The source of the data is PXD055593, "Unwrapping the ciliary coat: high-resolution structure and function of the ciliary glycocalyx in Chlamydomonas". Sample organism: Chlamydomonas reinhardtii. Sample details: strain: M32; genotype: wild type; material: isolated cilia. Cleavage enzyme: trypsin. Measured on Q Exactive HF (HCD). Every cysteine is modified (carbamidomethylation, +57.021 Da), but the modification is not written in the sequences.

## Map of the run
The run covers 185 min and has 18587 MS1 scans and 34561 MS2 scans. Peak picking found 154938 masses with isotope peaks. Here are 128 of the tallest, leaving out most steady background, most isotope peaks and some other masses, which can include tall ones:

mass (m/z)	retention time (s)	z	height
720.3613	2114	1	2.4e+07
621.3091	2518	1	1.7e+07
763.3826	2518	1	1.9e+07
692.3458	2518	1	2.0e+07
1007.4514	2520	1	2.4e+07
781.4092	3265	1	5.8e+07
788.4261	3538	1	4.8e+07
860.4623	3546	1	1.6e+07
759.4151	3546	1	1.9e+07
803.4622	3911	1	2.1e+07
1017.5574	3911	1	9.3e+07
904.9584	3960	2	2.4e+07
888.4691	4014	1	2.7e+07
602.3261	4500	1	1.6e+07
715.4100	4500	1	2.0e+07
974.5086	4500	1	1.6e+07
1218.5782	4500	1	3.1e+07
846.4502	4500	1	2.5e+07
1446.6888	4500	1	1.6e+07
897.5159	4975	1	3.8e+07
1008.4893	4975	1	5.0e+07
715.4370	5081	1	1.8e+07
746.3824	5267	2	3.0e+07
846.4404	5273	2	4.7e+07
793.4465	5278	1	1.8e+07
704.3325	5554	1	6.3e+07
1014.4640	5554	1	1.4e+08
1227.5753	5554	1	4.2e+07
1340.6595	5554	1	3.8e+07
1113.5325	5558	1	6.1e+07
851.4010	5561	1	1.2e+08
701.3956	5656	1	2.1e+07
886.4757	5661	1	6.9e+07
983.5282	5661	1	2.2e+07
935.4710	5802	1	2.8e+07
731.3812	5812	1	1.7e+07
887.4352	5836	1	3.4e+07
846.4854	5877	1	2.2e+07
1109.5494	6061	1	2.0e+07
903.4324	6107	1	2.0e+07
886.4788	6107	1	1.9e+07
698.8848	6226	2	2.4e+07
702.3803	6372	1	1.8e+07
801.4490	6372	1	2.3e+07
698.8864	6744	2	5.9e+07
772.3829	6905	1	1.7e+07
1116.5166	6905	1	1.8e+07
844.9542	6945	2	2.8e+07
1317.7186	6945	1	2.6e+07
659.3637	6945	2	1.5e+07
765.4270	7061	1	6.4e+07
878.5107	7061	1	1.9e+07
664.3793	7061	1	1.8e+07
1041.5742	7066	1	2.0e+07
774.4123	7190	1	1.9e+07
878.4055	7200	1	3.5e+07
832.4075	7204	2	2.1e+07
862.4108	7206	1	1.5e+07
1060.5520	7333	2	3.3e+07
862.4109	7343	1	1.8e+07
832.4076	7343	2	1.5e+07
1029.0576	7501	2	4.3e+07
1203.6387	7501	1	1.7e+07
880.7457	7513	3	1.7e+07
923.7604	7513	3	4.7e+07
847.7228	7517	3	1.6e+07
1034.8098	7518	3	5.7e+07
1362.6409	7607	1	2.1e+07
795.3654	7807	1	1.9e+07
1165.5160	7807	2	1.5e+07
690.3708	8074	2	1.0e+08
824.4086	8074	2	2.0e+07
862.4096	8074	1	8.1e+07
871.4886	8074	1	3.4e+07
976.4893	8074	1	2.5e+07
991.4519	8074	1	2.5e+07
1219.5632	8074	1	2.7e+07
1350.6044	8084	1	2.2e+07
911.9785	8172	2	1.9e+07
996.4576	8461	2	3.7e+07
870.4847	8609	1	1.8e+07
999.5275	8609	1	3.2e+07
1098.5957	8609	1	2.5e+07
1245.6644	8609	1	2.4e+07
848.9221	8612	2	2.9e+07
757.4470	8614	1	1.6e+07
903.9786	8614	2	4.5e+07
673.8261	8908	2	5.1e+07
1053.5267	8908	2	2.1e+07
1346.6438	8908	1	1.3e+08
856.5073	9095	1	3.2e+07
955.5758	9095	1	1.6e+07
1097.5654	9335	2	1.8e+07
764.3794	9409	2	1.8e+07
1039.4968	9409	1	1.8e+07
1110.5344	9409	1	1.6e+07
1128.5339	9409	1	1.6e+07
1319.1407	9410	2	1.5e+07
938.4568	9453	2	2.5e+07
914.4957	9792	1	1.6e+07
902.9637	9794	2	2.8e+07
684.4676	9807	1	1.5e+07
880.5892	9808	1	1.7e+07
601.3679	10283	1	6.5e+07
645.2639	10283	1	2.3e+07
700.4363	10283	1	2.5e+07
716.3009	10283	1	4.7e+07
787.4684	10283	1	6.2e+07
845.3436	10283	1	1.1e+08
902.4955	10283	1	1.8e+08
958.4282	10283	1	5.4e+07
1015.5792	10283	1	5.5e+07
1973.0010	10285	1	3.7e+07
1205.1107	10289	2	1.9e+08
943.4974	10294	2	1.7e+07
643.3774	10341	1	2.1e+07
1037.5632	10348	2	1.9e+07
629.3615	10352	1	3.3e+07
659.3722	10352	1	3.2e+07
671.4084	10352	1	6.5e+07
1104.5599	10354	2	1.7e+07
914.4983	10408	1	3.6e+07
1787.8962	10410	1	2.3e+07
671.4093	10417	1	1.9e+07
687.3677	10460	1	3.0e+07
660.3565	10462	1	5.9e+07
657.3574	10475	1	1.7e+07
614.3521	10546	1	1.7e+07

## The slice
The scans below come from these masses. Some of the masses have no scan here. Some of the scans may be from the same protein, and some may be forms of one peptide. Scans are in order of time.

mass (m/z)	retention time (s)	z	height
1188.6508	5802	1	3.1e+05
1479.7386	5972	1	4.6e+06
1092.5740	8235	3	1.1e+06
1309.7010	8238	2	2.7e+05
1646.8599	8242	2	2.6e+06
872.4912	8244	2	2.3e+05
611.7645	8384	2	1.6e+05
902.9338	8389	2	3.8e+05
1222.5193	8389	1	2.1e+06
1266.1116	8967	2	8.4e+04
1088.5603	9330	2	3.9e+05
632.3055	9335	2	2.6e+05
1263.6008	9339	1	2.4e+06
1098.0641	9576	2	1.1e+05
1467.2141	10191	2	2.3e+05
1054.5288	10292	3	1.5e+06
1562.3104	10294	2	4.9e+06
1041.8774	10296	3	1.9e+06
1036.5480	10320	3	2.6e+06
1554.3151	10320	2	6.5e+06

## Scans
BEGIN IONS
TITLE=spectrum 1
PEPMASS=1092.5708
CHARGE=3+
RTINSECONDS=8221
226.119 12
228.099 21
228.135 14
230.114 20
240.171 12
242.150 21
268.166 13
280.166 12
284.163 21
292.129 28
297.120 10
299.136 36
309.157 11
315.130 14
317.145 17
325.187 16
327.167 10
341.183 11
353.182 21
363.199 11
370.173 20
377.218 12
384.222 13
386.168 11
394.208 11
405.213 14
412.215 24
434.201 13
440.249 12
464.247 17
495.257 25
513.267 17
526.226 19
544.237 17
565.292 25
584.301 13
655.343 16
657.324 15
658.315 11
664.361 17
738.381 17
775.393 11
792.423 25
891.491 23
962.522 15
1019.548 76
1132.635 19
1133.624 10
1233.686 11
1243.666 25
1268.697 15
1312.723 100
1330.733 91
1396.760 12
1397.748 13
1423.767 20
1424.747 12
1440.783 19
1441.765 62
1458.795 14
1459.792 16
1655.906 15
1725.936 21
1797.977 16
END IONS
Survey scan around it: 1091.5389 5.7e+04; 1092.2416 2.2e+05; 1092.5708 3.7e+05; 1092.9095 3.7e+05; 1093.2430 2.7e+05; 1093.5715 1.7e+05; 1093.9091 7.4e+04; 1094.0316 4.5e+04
Fragment matches: -
Proposed peptides: no peptide assigned

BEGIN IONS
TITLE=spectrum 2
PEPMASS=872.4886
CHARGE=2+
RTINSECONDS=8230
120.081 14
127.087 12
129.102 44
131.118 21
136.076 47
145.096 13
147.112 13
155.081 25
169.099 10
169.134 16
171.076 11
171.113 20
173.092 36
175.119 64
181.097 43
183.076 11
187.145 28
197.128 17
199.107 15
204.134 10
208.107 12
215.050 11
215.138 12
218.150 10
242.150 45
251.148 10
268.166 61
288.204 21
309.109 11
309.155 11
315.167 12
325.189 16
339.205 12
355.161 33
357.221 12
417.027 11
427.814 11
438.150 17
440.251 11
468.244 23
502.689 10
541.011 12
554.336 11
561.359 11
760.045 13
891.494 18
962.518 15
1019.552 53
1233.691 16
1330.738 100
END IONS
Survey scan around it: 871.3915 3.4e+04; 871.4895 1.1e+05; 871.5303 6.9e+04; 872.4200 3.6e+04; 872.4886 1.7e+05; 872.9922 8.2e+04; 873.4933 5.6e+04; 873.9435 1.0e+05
Fragment matches:
175.119	y1 +R
891.494	y8
1019.552	y10 +GA
1233.691	y12 +TI
1330.738	y13 +P
173.092	b2 +AT
155.081	b2-H2O
268.166	b3-H2O
145.096	a2
242.150	int IGA
339.205	int IQP
440.251	int TIQP
Proposed peptides:
#1 ATIQPTIGAVQVTTSTR - very likely
From: Uncharacterized protein (CHLRE_09g392867v5, A0A2K3DCH9)

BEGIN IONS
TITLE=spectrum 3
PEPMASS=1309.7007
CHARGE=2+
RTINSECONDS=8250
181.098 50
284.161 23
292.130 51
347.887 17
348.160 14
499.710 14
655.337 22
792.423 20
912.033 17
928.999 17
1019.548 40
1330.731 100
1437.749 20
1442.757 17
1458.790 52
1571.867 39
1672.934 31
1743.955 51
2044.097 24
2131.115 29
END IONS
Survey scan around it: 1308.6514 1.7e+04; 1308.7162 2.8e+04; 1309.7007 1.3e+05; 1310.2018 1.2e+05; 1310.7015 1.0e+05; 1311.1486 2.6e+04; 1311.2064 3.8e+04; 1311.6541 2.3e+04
Fragment matches:
792.423	y7
1019.548	y10 +GAV
1330.731	y13 +PTI
1458.790	y14 +Q
1571.867	y15 +I
1672.934	y16 +T
1743.955	y17 +A
2044.097	y21
2131.115	y22 +S
292.130	b2 +YQ
284.161	int PVS
Proposed peptides:
#1 YQPVSGATAATIQPTIGAVQVTTSTR - very likely
From: Uncharacterized protein (CHLRE_09g392867v5, A0A2K3DCH9)

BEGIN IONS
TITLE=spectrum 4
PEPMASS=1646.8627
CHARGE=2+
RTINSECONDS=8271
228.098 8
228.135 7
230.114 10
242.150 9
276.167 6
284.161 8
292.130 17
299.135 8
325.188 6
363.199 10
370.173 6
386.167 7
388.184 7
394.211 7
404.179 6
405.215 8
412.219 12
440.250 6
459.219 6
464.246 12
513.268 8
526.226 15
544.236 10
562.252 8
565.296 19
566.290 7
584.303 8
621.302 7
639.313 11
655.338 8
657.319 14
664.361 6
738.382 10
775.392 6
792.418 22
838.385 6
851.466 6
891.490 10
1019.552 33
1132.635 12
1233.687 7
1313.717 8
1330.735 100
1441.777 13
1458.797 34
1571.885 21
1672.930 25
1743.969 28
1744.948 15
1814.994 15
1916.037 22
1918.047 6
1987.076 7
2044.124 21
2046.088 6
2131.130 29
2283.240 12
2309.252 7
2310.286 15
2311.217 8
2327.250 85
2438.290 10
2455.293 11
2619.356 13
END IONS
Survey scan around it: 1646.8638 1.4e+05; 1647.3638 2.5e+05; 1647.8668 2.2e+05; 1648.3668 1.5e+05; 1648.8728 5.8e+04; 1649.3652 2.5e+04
Relative to scan 3, the neutral mass is about 674.32 Da heavier. Shared peaks include that scan's y10, y13, y14, y15, y16, y17, y21 and y22.
Fragment matches:
276.167	y2 +TR
363.199	y3 +S
464.246	y4 +T
565.296	y5 +T
664.361	y6 +V
792.418	y7 +Q
891.490	y8 +V
1019.552	y10 +GA
1132.635	y11 +I
1233.687	y12 +T
1330.735	y13 +P
1458.797	y14 +Q
1571.885	y15 +I
1672.930	y16 +T
1743.969	y17 +A
1814.994	y18 +A
1916.037	y19 +T
1987.076	y20 +A
2044.124	y21 +G
2131.130	y22 +S
2327.250	y24 +PV
2455.293	y25 +Q
562.252	b7
838.385	b9 +LY
775.392	y7-NH3
1313.717	y13-NH3
1441.777	y14-NH3
2309.252	y24-H2O
2438.290	y25-NH3
228.098	b3-H2O
544.236	b7-H2O
657.319	b8-H2O
228.135	int VQ
230.114	int TGA
242.150	int IQ
284.161	int PVS
292.130	int YQ
325.188	int QPV
405.215	int LYQ
412.219	int QPVS
440.250	int TIQP
513.268	int PVSGAT
Proposed peptides:
#1 GTSSTGALYQPVSGATAATIQPTIGAVQVTTSTR - near certain
From: Uncharacterized protein (CHLRE_09g392867v5, A0A2K3DCH9)

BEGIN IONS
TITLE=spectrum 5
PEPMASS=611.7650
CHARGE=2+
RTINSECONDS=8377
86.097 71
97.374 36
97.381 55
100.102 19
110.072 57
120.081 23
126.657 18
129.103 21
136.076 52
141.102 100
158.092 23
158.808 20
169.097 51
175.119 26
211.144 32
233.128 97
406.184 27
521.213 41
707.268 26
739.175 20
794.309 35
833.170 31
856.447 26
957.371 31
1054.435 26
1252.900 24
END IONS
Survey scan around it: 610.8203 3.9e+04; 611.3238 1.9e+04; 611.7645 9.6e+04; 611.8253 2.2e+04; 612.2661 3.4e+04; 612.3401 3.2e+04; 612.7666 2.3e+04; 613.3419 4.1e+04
Fragment matches:
175.119	y1 +R
406.184	y3 +CA
521.213	y4 +D
707.268	y6 +AD
794.309	y7 +S
957.371	y8 +Y
1054.435	y9 +P
169.097	b2 +PA
158.092	y1-NH3
141.102	a2
136.076	Imm-Y
Proposed peptides:
#1 PAPYSADDCAR - near certain
From: Uncharacterized protein (CHLRE_09g392867v5, A0A2K3DCH9)

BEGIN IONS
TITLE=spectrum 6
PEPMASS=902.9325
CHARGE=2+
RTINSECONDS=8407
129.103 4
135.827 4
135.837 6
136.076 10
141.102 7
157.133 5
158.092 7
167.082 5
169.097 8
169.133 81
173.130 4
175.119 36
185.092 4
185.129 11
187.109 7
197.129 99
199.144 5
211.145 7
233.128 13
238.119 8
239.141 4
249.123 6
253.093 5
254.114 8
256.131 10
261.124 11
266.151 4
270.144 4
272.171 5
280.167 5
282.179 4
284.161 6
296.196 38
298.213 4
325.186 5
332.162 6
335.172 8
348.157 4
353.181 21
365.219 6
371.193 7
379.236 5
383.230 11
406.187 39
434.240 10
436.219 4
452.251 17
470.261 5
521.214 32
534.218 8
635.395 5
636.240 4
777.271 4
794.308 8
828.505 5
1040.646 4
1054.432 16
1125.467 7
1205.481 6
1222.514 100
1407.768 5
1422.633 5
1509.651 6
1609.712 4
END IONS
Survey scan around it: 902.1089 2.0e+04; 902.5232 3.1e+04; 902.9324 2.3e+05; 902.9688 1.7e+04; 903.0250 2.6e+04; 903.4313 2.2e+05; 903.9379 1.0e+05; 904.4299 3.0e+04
Against scan 5, the neutral mass is about 582.34 Da heavier. Recurring here: that scan's y1, y3, y4, y7 and y9.
Fragment matches:
175.119	y1 +R
406.187	y3 +CA
521.214	y4 +D
636.240	y5 +D
794.308	y7 +SA
1054.432	y9 +PY
1125.467	y10 +A
1222.514	y11 +P
1422.633	y13 +SI
1509.651	y14 +S
197.129	b2 +PV
296.196	b3 +V
383.230	b4 +S
470.261	b5 +S
158.092	y1-NH3
1205.481	y11-NH3
365.219	b4-H2O
452.251	b5-H2O
169.133	a2
141.102	int PA-CO
169.097	int PA
187.109	int VS
199.144	int VV
211.145	int IP
233.128	int PY-CO
261.124	int PY
266.151	int PAP
332.162	int APY
348.157	int PYS
379.236	int IPAP
534.218	int PYSAD
136.076	Imm-Y
Proposed peptides:
#1 PVVSSIPAPYSADDCAR - near certain
From: Uncharacterized protein (CHLRE_09g392867v5, A0A2K3DCH9)

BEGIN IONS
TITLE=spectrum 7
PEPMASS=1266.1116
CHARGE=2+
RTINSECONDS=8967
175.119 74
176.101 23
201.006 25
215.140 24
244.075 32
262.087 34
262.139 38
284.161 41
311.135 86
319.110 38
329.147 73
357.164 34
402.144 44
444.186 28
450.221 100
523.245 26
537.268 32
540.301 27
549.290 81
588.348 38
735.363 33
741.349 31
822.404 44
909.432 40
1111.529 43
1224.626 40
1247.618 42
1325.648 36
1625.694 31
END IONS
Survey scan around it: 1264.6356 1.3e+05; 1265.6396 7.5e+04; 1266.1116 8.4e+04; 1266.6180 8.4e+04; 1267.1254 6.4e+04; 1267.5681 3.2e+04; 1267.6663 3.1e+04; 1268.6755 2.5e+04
Fragment matches:
262.139	y2 +DK
450.221	y4 +ST
549.290	y5 +V
735.363	y6 +W
822.404	y7 +S
909.432	y8 +S
1111.529	y10 +TT
1224.626	y11 +L
1325.648	y12 +T
319.110	b3 +SAC
402.144	b4-H2O
215.140	int TL
244.075	int CT-H2O
262.087	int CT
Proposed peptides:
#1 SACTLSTDGLTVTLTTSSWVSTDK - very likely
From: Uncharacterized protein (CHLRE_09g392867v5, A0A2K3DCH9)

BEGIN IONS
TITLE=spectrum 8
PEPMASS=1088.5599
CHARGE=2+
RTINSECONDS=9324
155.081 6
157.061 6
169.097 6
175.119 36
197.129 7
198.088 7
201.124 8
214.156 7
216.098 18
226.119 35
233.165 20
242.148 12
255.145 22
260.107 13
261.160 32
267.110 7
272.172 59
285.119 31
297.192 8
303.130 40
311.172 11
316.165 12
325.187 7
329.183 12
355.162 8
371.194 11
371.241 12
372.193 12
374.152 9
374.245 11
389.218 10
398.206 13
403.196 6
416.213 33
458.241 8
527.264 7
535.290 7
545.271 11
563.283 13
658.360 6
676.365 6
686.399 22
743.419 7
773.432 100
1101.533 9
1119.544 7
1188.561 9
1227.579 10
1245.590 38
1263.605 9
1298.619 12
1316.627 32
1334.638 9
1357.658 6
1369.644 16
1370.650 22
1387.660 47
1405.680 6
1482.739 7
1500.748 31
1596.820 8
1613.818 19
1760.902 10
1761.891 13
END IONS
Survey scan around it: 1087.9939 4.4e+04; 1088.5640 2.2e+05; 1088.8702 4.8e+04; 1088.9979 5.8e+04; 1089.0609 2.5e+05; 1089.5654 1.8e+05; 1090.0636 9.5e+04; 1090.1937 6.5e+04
Fragment matches: -
Proposed peptides: not identified

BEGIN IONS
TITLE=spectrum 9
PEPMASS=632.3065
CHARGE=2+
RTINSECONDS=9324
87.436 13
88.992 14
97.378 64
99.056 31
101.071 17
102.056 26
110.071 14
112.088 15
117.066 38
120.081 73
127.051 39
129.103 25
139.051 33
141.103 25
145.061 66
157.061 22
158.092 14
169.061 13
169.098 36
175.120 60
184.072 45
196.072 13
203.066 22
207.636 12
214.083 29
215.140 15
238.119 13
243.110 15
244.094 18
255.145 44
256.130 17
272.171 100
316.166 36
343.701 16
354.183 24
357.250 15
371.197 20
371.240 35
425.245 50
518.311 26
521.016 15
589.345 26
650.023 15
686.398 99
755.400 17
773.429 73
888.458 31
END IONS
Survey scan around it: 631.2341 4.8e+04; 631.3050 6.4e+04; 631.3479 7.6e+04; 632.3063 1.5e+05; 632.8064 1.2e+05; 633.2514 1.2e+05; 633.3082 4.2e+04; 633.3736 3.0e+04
Fragment matches:
175.120	y1 +R
272.171	y2 +P
371.240	y3 +V
518.311	y4 +F
589.345	y5 +A
686.398	y6 +P
343.701	y6++
773.429	y7 +S
888.458	y8 +D
145.061	b2 +GS
158.092	y1-NH3
255.145	y2-NH3
127.051	b2-H2O
184.072	b3-H2O
117.066	a2
141.103	int PA-CO
169.098	int PA
203.066	int SD
238.119	int SPA-H2O
256.130	int SPA
316.166	int PAF
112.088	Imm-R-NH3
120.081	Imm-F
Proposed peptides:
#1 GSGSSDSPAFVPR - near certain
From: Uncharacterized protein (CHLRE_09g392867v5, A0A2K3DCH9)

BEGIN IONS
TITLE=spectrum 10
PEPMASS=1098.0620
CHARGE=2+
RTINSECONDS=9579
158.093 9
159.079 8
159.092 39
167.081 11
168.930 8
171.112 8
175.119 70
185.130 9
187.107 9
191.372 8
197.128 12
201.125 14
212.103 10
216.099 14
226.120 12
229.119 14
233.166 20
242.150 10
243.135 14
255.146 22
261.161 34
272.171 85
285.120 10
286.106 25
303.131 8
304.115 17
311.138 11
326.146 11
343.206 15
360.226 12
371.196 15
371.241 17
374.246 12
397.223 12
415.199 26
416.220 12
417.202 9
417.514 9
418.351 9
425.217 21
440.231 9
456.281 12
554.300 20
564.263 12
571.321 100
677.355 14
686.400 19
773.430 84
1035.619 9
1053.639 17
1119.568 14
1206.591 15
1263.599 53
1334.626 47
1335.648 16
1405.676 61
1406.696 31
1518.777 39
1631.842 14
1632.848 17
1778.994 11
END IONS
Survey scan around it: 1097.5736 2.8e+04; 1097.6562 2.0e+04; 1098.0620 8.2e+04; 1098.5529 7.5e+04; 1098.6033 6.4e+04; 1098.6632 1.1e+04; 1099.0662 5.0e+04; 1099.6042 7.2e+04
Relative to scan 9, the neutral mass is about 931.51 Da heavier. The peaks in common include that scan's y1, y2, y3, y6 and y7.
Fragment matches:
175.119	y1 +R
272.171	y2 +P
371.241	y3 +V
686.400	y6 +PAF
773.430	y7 +S
1206.591	y12
1263.599	y13 +G
1334.626	y14 +A
1405.676	y15 +A
1518.777	y16 +L
1631.842	y17 +L
304.115	b3 +SSQ(+0.98)
417.202	b4 +L
564.263	b5 +F
677.355	b6 +L
158.093	y1-NH3
255.146	y2-NH3
286.106	b3-H2O
185.130	int LA
197.128	int VP
216.099	int AGS
233.166	int LF-CO
243.135	int Q(+0.98)L
261.161	int LF
374.246	int LFL
1632.848	y17 isotope
Proposed peptides:
#1 SSQ(+0.98)LFLLAAGSGSSDSPAFVPR - very likely
From: Uncharacterized protein (CHLRE_09g392867v5, A0A2K3DCH9)

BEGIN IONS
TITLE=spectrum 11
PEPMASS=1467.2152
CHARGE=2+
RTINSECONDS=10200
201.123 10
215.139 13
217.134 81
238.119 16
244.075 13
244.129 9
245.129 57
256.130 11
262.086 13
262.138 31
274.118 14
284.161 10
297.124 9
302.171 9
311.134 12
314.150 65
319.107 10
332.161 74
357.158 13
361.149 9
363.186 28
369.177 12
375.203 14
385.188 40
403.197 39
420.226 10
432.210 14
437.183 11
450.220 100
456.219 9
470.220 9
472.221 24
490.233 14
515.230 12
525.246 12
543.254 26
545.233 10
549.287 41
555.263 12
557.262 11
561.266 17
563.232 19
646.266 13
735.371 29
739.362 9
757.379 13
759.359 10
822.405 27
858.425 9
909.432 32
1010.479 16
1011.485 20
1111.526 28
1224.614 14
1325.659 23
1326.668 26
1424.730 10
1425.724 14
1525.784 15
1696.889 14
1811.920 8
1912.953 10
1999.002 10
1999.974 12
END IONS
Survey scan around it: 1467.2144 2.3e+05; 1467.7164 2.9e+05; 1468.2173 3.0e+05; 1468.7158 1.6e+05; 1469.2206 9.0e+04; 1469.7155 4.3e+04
Relative to scan 7, the neutral mass is about 402.21 Da heavier. Shared peaks include that scan's y4, y5, y6, y7, y8, y10, y11 and y12.
Fragment matches:
262.138	y2 +DK
363.186	y3 +T
450.220	y4 +S
549.287	y5 +V
735.371	y6 +W
822.405	y7 +S
909.432	y8 +S
1010.479	y9 +T
1111.526	y10 +T
1224.614	y11 +L
1325.659	y12 +T
1424.730	y13 +V
1525.784	y14 +T
1999.002	y19
256.130	b3 +ASP
403.197	b4 +F
490.233	b5 +S
561.266	b6 +A
244.129	y2-H2O
432.210	y4-H2O
238.119	b3-H2O
385.188	b4-H2O
472.221	b5-H2O
543.254	b6-H2O
375.203	a4
201.123	int LS
215.139	int TL
217.134	int PF-CO
244.075	int CT-H2O
245.129	int PF
262.086	int CT
274.118	int SW
284.161	int TLS-H2O
302.171	int TLS
314.150	int SPF-H2O
319.107	int SAC
332.161	int SPF
361.149	int SSW
563.232	int PFSAC
1011.485	y9 isotope
1326.668	y12 isotope
1425.724	y13 isotope
Proposed peptides:
#1 ASPFSACTLSTDGLTVTLTTSSWVSTDK - near certain
From: Uncharacterized protein (CHLRE_09g392867v5, A0A2K3DCH9)

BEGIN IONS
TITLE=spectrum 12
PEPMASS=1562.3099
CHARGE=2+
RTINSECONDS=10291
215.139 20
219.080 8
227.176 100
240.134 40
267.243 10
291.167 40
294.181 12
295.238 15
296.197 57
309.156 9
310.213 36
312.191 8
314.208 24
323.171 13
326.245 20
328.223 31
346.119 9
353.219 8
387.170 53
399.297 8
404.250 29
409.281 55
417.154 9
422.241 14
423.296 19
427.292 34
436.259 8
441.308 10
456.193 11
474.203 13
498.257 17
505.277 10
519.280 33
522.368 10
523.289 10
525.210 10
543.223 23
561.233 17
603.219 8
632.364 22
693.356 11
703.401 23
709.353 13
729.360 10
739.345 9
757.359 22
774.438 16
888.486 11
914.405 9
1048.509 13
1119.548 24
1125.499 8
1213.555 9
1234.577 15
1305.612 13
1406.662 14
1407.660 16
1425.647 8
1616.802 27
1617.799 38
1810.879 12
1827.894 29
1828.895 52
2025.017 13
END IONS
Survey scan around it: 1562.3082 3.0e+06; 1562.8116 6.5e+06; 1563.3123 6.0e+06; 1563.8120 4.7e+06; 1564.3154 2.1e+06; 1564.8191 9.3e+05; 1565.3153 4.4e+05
Fragment matches:
291.167	y3 +SGK
404.250	y4 +L
519.280	y5 +D
632.364	y6 +L
703.401	y7 +A
774.438	y8 +A
888.486	y9 +N
1048.509	y10 +C
1119.548	y11 +A
1234.577	y12 +D
1305.612	y13 +A
1406.662	y14 +T
1616.802	y16 +PL
1827.894	y18 +PN
227.176	b2 +LL
326.245	b3 +V
427.292	b4 +T
1810.879	y18-NH3
409.281	b4-H2O
522.368	b5-H2O
399.297	a4
215.139	int TL
219.080	int AM(+15.99)
240.134	int PAA
294.181	int PVP
296.197	int LVT-H2O
309.156	int PNP
312.191	int TLP
314.208	int LVT
346.119	int ACN
353.219	int LPAA
387.170	int PAAM(+15.99)
417.154	int ACNA
422.241	int PNPL
474.203	int PAAM(+15.99)S
498.257	int PLTAD
505.277	int PVPNP
523.289	int PNPLT
561.233	int PAAM(+15.99)SS
1407.660	y14 isotope
1617.799	y16 isotope
1828.895	y18 isotope
Proposed peptides:
#1 LLVTLPAAM(+15.99)SSPVPNPLTADACNAALDLSGK - near certain
From: Uncharacterized protein (CHLRE_09g392867v5, A0A2K3DCH9)

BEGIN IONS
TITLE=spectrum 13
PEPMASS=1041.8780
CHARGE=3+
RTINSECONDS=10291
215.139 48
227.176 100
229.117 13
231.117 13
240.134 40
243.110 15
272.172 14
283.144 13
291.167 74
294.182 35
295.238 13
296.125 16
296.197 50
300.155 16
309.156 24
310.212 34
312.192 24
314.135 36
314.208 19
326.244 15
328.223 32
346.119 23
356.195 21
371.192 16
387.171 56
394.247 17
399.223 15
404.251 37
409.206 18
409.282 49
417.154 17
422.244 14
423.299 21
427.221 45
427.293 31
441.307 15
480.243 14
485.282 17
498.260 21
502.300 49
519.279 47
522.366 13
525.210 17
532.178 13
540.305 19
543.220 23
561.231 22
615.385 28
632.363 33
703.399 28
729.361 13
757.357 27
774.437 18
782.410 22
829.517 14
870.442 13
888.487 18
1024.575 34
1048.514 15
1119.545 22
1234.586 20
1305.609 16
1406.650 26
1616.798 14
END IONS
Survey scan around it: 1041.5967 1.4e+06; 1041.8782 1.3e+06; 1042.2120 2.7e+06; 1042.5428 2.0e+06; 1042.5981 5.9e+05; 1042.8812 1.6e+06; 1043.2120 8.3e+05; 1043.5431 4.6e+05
Same neutral mass as scan 12, at another charge and at about the same time. Recurring here: scan 12's y8, y9, y10, y11, y12, y13, y14 and y16.
Fragment matches:
291.167	y3 +SGK
404.251	y4 +L
519.279	y5 +D
632.363	y6 +L
703.399	y7 +A
774.437	y8 +A
888.487	y9 +N
1048.514	y10 +C
1119.545	y11 +A
1234.586	y12 +D
1305.609	y13 +A
1406.650	y14 +T
1616.798	y16 +PL
227.176	b2 +LL
326.244	b3 +V
427.293	b4 +T
409.282	b4-H2O
522.366	b5-H2O
240.134	int PAA
294.182	int PVP
296.197	int LVT-H2O
300.155	int ALD
309.156	int PNP
312.192	int TLP
314.208	int LVT
346.119	int ACN
371.192	int SSPV
387.171	int PAAM(+15.99)
417.154	int ACNA
422.244	int PNPL
498.260	int PLTAD
561.231	int PAAM(+15.99)SS
Proposed peptides:
#1 LLVTLPAAM(+15.99)SSPVPNPLTADACNAALDLSGK - near certain
From: Uncharacterized protein (CHLRE_09g392867v5, A0A2K3DCH9)

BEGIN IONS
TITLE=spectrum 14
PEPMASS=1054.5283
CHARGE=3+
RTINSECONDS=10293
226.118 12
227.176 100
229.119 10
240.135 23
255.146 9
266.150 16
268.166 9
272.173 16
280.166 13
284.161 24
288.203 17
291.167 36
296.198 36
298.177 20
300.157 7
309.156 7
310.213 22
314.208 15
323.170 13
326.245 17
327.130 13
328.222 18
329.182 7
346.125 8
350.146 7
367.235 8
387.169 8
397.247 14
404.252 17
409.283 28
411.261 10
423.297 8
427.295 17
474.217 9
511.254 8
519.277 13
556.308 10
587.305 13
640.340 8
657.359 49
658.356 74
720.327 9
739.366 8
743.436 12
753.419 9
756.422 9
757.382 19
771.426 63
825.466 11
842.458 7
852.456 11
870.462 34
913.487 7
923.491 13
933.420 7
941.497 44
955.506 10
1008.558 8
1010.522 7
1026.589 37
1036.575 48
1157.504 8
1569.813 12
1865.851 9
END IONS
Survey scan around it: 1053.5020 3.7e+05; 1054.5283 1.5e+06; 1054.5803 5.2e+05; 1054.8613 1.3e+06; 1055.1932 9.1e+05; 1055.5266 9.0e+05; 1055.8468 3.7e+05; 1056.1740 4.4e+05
Fragment matches:
291.167	y3 +SGK
404.252	y4 +L
519.277	y5 +D
1865.851	y18
933.420	y18++
227.176	b2 +LL
326.245	b3 +V
427.295	b4 +T
756.422	y8-H2O
870.462	y9-H2O
409.283	b4-H2O
240.135	int PAA
266.150	int SPV-H2O
284.161	int SPV
296.198	int LVT-H2O
300.157	int ALD
309.156	int PNP
314.208	int LVT
387.169	int PAAM(+15.99)
411.261	int VTLP
Proposed peptides:
#1 LLVTLPAAM(+15.99)SSPVPNPLTADACNAALDLSGK, carrying a calcium ion in place of two protons (+37.947 Da) at an undetermined site - toss-up
From: Uncharacterized protein (CHLRE_09g392867v5, A0A2K3DCH9), if the peptide is right

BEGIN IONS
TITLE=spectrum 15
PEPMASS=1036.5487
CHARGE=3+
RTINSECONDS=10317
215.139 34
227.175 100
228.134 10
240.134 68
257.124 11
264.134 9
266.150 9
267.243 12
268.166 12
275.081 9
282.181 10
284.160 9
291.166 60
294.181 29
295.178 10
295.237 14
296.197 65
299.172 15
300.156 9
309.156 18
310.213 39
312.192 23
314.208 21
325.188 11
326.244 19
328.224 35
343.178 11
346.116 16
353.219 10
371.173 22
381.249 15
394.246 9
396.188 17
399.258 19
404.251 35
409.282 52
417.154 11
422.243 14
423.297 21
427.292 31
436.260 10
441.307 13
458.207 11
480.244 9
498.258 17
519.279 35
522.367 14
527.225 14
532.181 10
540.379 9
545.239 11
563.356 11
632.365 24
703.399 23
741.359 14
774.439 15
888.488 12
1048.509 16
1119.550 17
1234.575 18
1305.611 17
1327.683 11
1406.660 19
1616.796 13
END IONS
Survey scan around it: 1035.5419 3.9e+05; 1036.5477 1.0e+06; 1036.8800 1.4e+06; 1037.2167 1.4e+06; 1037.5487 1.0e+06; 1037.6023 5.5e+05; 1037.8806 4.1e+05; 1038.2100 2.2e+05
Against scan 12, the neutral mass is about 15.98 Da lighter. Shared peaks include scan 12's y8, y9, y10, y11, y12, y13, y14 and y16.
Fragment matches:
291.166	y3 +SGK
404.251	y4 +L
519.279	y5 +D
632.365	y6 +L
703.399	y7 +A
774.439	y8 +A
888.488	y9 +N
1048.509	y10 +C
1119.550	y11 +A
1234.575	y12 +D
1305.611	y13 +A
1406.660	y14 +T
1616.796	y16 +PL
227.175	b2 +LL
326.244	b3 +V
427.292	b4 +T
540.379	b5 +L
409.282	b4-H2O
522.367	b5-H2O
215.139	int TL
240.134	int PAA
257.124	int NAA
266.150	int SPV-H2O
275.081	int CN
282.181	int LPA
284.160	int SPV
294.181	int PVP
296.197	int LVT-H2O
300.156	int ALD
309.156	int PNP
312.192	int TLP
314.208	int LVT
325.188	int NPL
346.116	int ACN
353.219	int LPAA
371.173	int PAAM
417.154	int ACNA
422.243	int PNPL
458.207	int PAAMS
498.258	int PLTAD
545.239	int PAAMSS
Proposed peptides:
#1 LLVTLPAAMSSPVPNPLTADACNAALDLSGK - near certain
From: Uncharacterized protein (CHLRE_09g392867v5, A0A2K3DCH9)

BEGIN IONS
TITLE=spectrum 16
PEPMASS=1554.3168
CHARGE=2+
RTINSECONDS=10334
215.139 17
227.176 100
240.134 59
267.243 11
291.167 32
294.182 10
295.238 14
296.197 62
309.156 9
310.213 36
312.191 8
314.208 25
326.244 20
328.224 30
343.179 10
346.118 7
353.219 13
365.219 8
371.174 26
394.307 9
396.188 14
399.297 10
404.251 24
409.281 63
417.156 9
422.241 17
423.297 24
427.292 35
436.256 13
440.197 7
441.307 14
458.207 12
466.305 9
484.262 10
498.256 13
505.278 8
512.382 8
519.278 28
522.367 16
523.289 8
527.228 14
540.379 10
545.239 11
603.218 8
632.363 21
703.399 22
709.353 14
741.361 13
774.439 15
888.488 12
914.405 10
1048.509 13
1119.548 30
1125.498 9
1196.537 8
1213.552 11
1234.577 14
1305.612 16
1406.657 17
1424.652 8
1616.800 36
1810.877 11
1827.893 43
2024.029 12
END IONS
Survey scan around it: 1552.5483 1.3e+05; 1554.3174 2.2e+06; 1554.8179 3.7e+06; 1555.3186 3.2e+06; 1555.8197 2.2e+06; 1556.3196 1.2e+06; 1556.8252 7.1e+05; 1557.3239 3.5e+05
The same neutral mass as scan 15, in a different charge state and at about the same time. Shared peaks include that scan's y8, y9, y10, y11, y12, y13, y14 and y16.
Fragment matches:
291.167	y3 +SGK
404.251	y4 +L
519.278	y5 +D
632.363	y6 +L
703.399	y7 +A
774.439	y8 +A
888.488	y9 +N
1048.509	y10 +C
1119.548	y11 +A
1234.577	y12 +D
1305.612	y13 +A
1406.657	y14 +T
1616.800	y16 +PL
1827.893	y18 +PN
2024.029	y20 +PV
227.176	b2 +LL
326.244	b3 +V
427.292	b4 +T
540.379	b5 +L
1810.877	y18-NH3
409.281	b4-H2O
522.367	b5-H2O
399.297	a4
512.382	a5
215.139	int TL
240.134	int PAA
294.182	int PVP
296.197	int LVT-H2O
309.156	int PNP
312.191	int TLP
314.208	int LVT
346.118	int ACN
353.219	int LPAA
371.174	int PAAM
417.156	int ACNA
422.241	int PNPL
458.207	int PAAMS
498.256	int PLTAD
505.278	int PVPNP
523.289	int PNPLT
545.239	int PAAMSS
Proposed peptides:
#1 LLVTLPAAMSSPVPNPLTADACNAALDLSGK - near certain
From: Uncharacterized protein (CHLRE_09g392867v5, A0A2K3DCH9)

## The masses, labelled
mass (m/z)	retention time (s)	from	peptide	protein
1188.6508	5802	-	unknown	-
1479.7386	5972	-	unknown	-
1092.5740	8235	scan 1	unknown	-
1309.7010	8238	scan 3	YQPVSGATAATIQPTIGAVQVTTSTR	Uncharacterized protein (A0A2K3DCH9)
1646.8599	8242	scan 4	GTSSTGALYQPVSGATAATIQPTIGAVQVTTSTR	Uncharacterized protein (A0A2K3DCH9)
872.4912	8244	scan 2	ATIQPTIGAVQVTTSTR	Uncharacterized protein (A0A2K3DCH9)
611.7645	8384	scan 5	PAPYSADDCAR	Uncharacterized protein (A0A2K3DCH9)
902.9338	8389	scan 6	PVVSSIPAPYSADDCAR	Uncharacterized protein (A0A2K3DCH9)
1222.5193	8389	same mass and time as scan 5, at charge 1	PAPYSADDCAR	Uncharacterized protein (A0A2K3DCH9)
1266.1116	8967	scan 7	SACTLSTDGLTVTLTTSSWVSTDK	Uncharacterized protein (A0A2K3DCH9)
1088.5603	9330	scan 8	unknown	-
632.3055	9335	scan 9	GSGSSDSPAFVPR	Uncharacterized protein (A0A2K3DCH9)
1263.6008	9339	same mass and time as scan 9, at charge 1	GSGSSDSPAFVPR	Uncharacterized protein (A0A2K3DCH9)
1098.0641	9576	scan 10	SSQ(+0.98)LFLLAAGSGSSDSPAFVPR	Uncharacterized protein (A0A2K3DCH9)
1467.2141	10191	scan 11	ASPFSACTLSTDGLTVTLTTSSWVSTDK	Uncharacterized protein (A0A2K3DCH9)
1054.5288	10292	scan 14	LLVTLPAAM(+15.99)SSPVPNPLTADACNAALDLSGK and a calcium ion in place of two protons (+37.947 Da), position not fixed by the fragments (only a guess)	Uncharacterized protein (A0A2K3DCH9), if the peptide is right
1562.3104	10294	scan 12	LLVTLPAAM(+15.99)SSPVPNPLTADACNAALDLSGK	Uncharacterized protein (A0A2K3DCH9)
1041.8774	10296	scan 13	LLVTLPAAM(+15.99)SSPVPNPLTADACNAALDLSGK	Uncharacterized protein (A0A2K3DCH9)
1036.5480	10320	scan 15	LLVTLPAAMSSPVPNPLTADACNAALDLSGK	Uncharacterized protein (A0A2K3DCH9)
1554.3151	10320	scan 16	LLVTLPAAMSSPVPNPLTADACNAALDLSGK	Uncharacterized protein (A0A2K3DCH9)

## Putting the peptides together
- Scans 2, 3, 4, 5, 6, 7, 9, 10, 11, 12, 13, 15 and 16: 10 peptides of Uncharacterized protein (CHLRE_09g392867v5, A0A2K3DCH9). These scans cover residues 315-331, 696-717, 772-799 and 905-969 of its 4389 residues. Scan 14 may belong here too.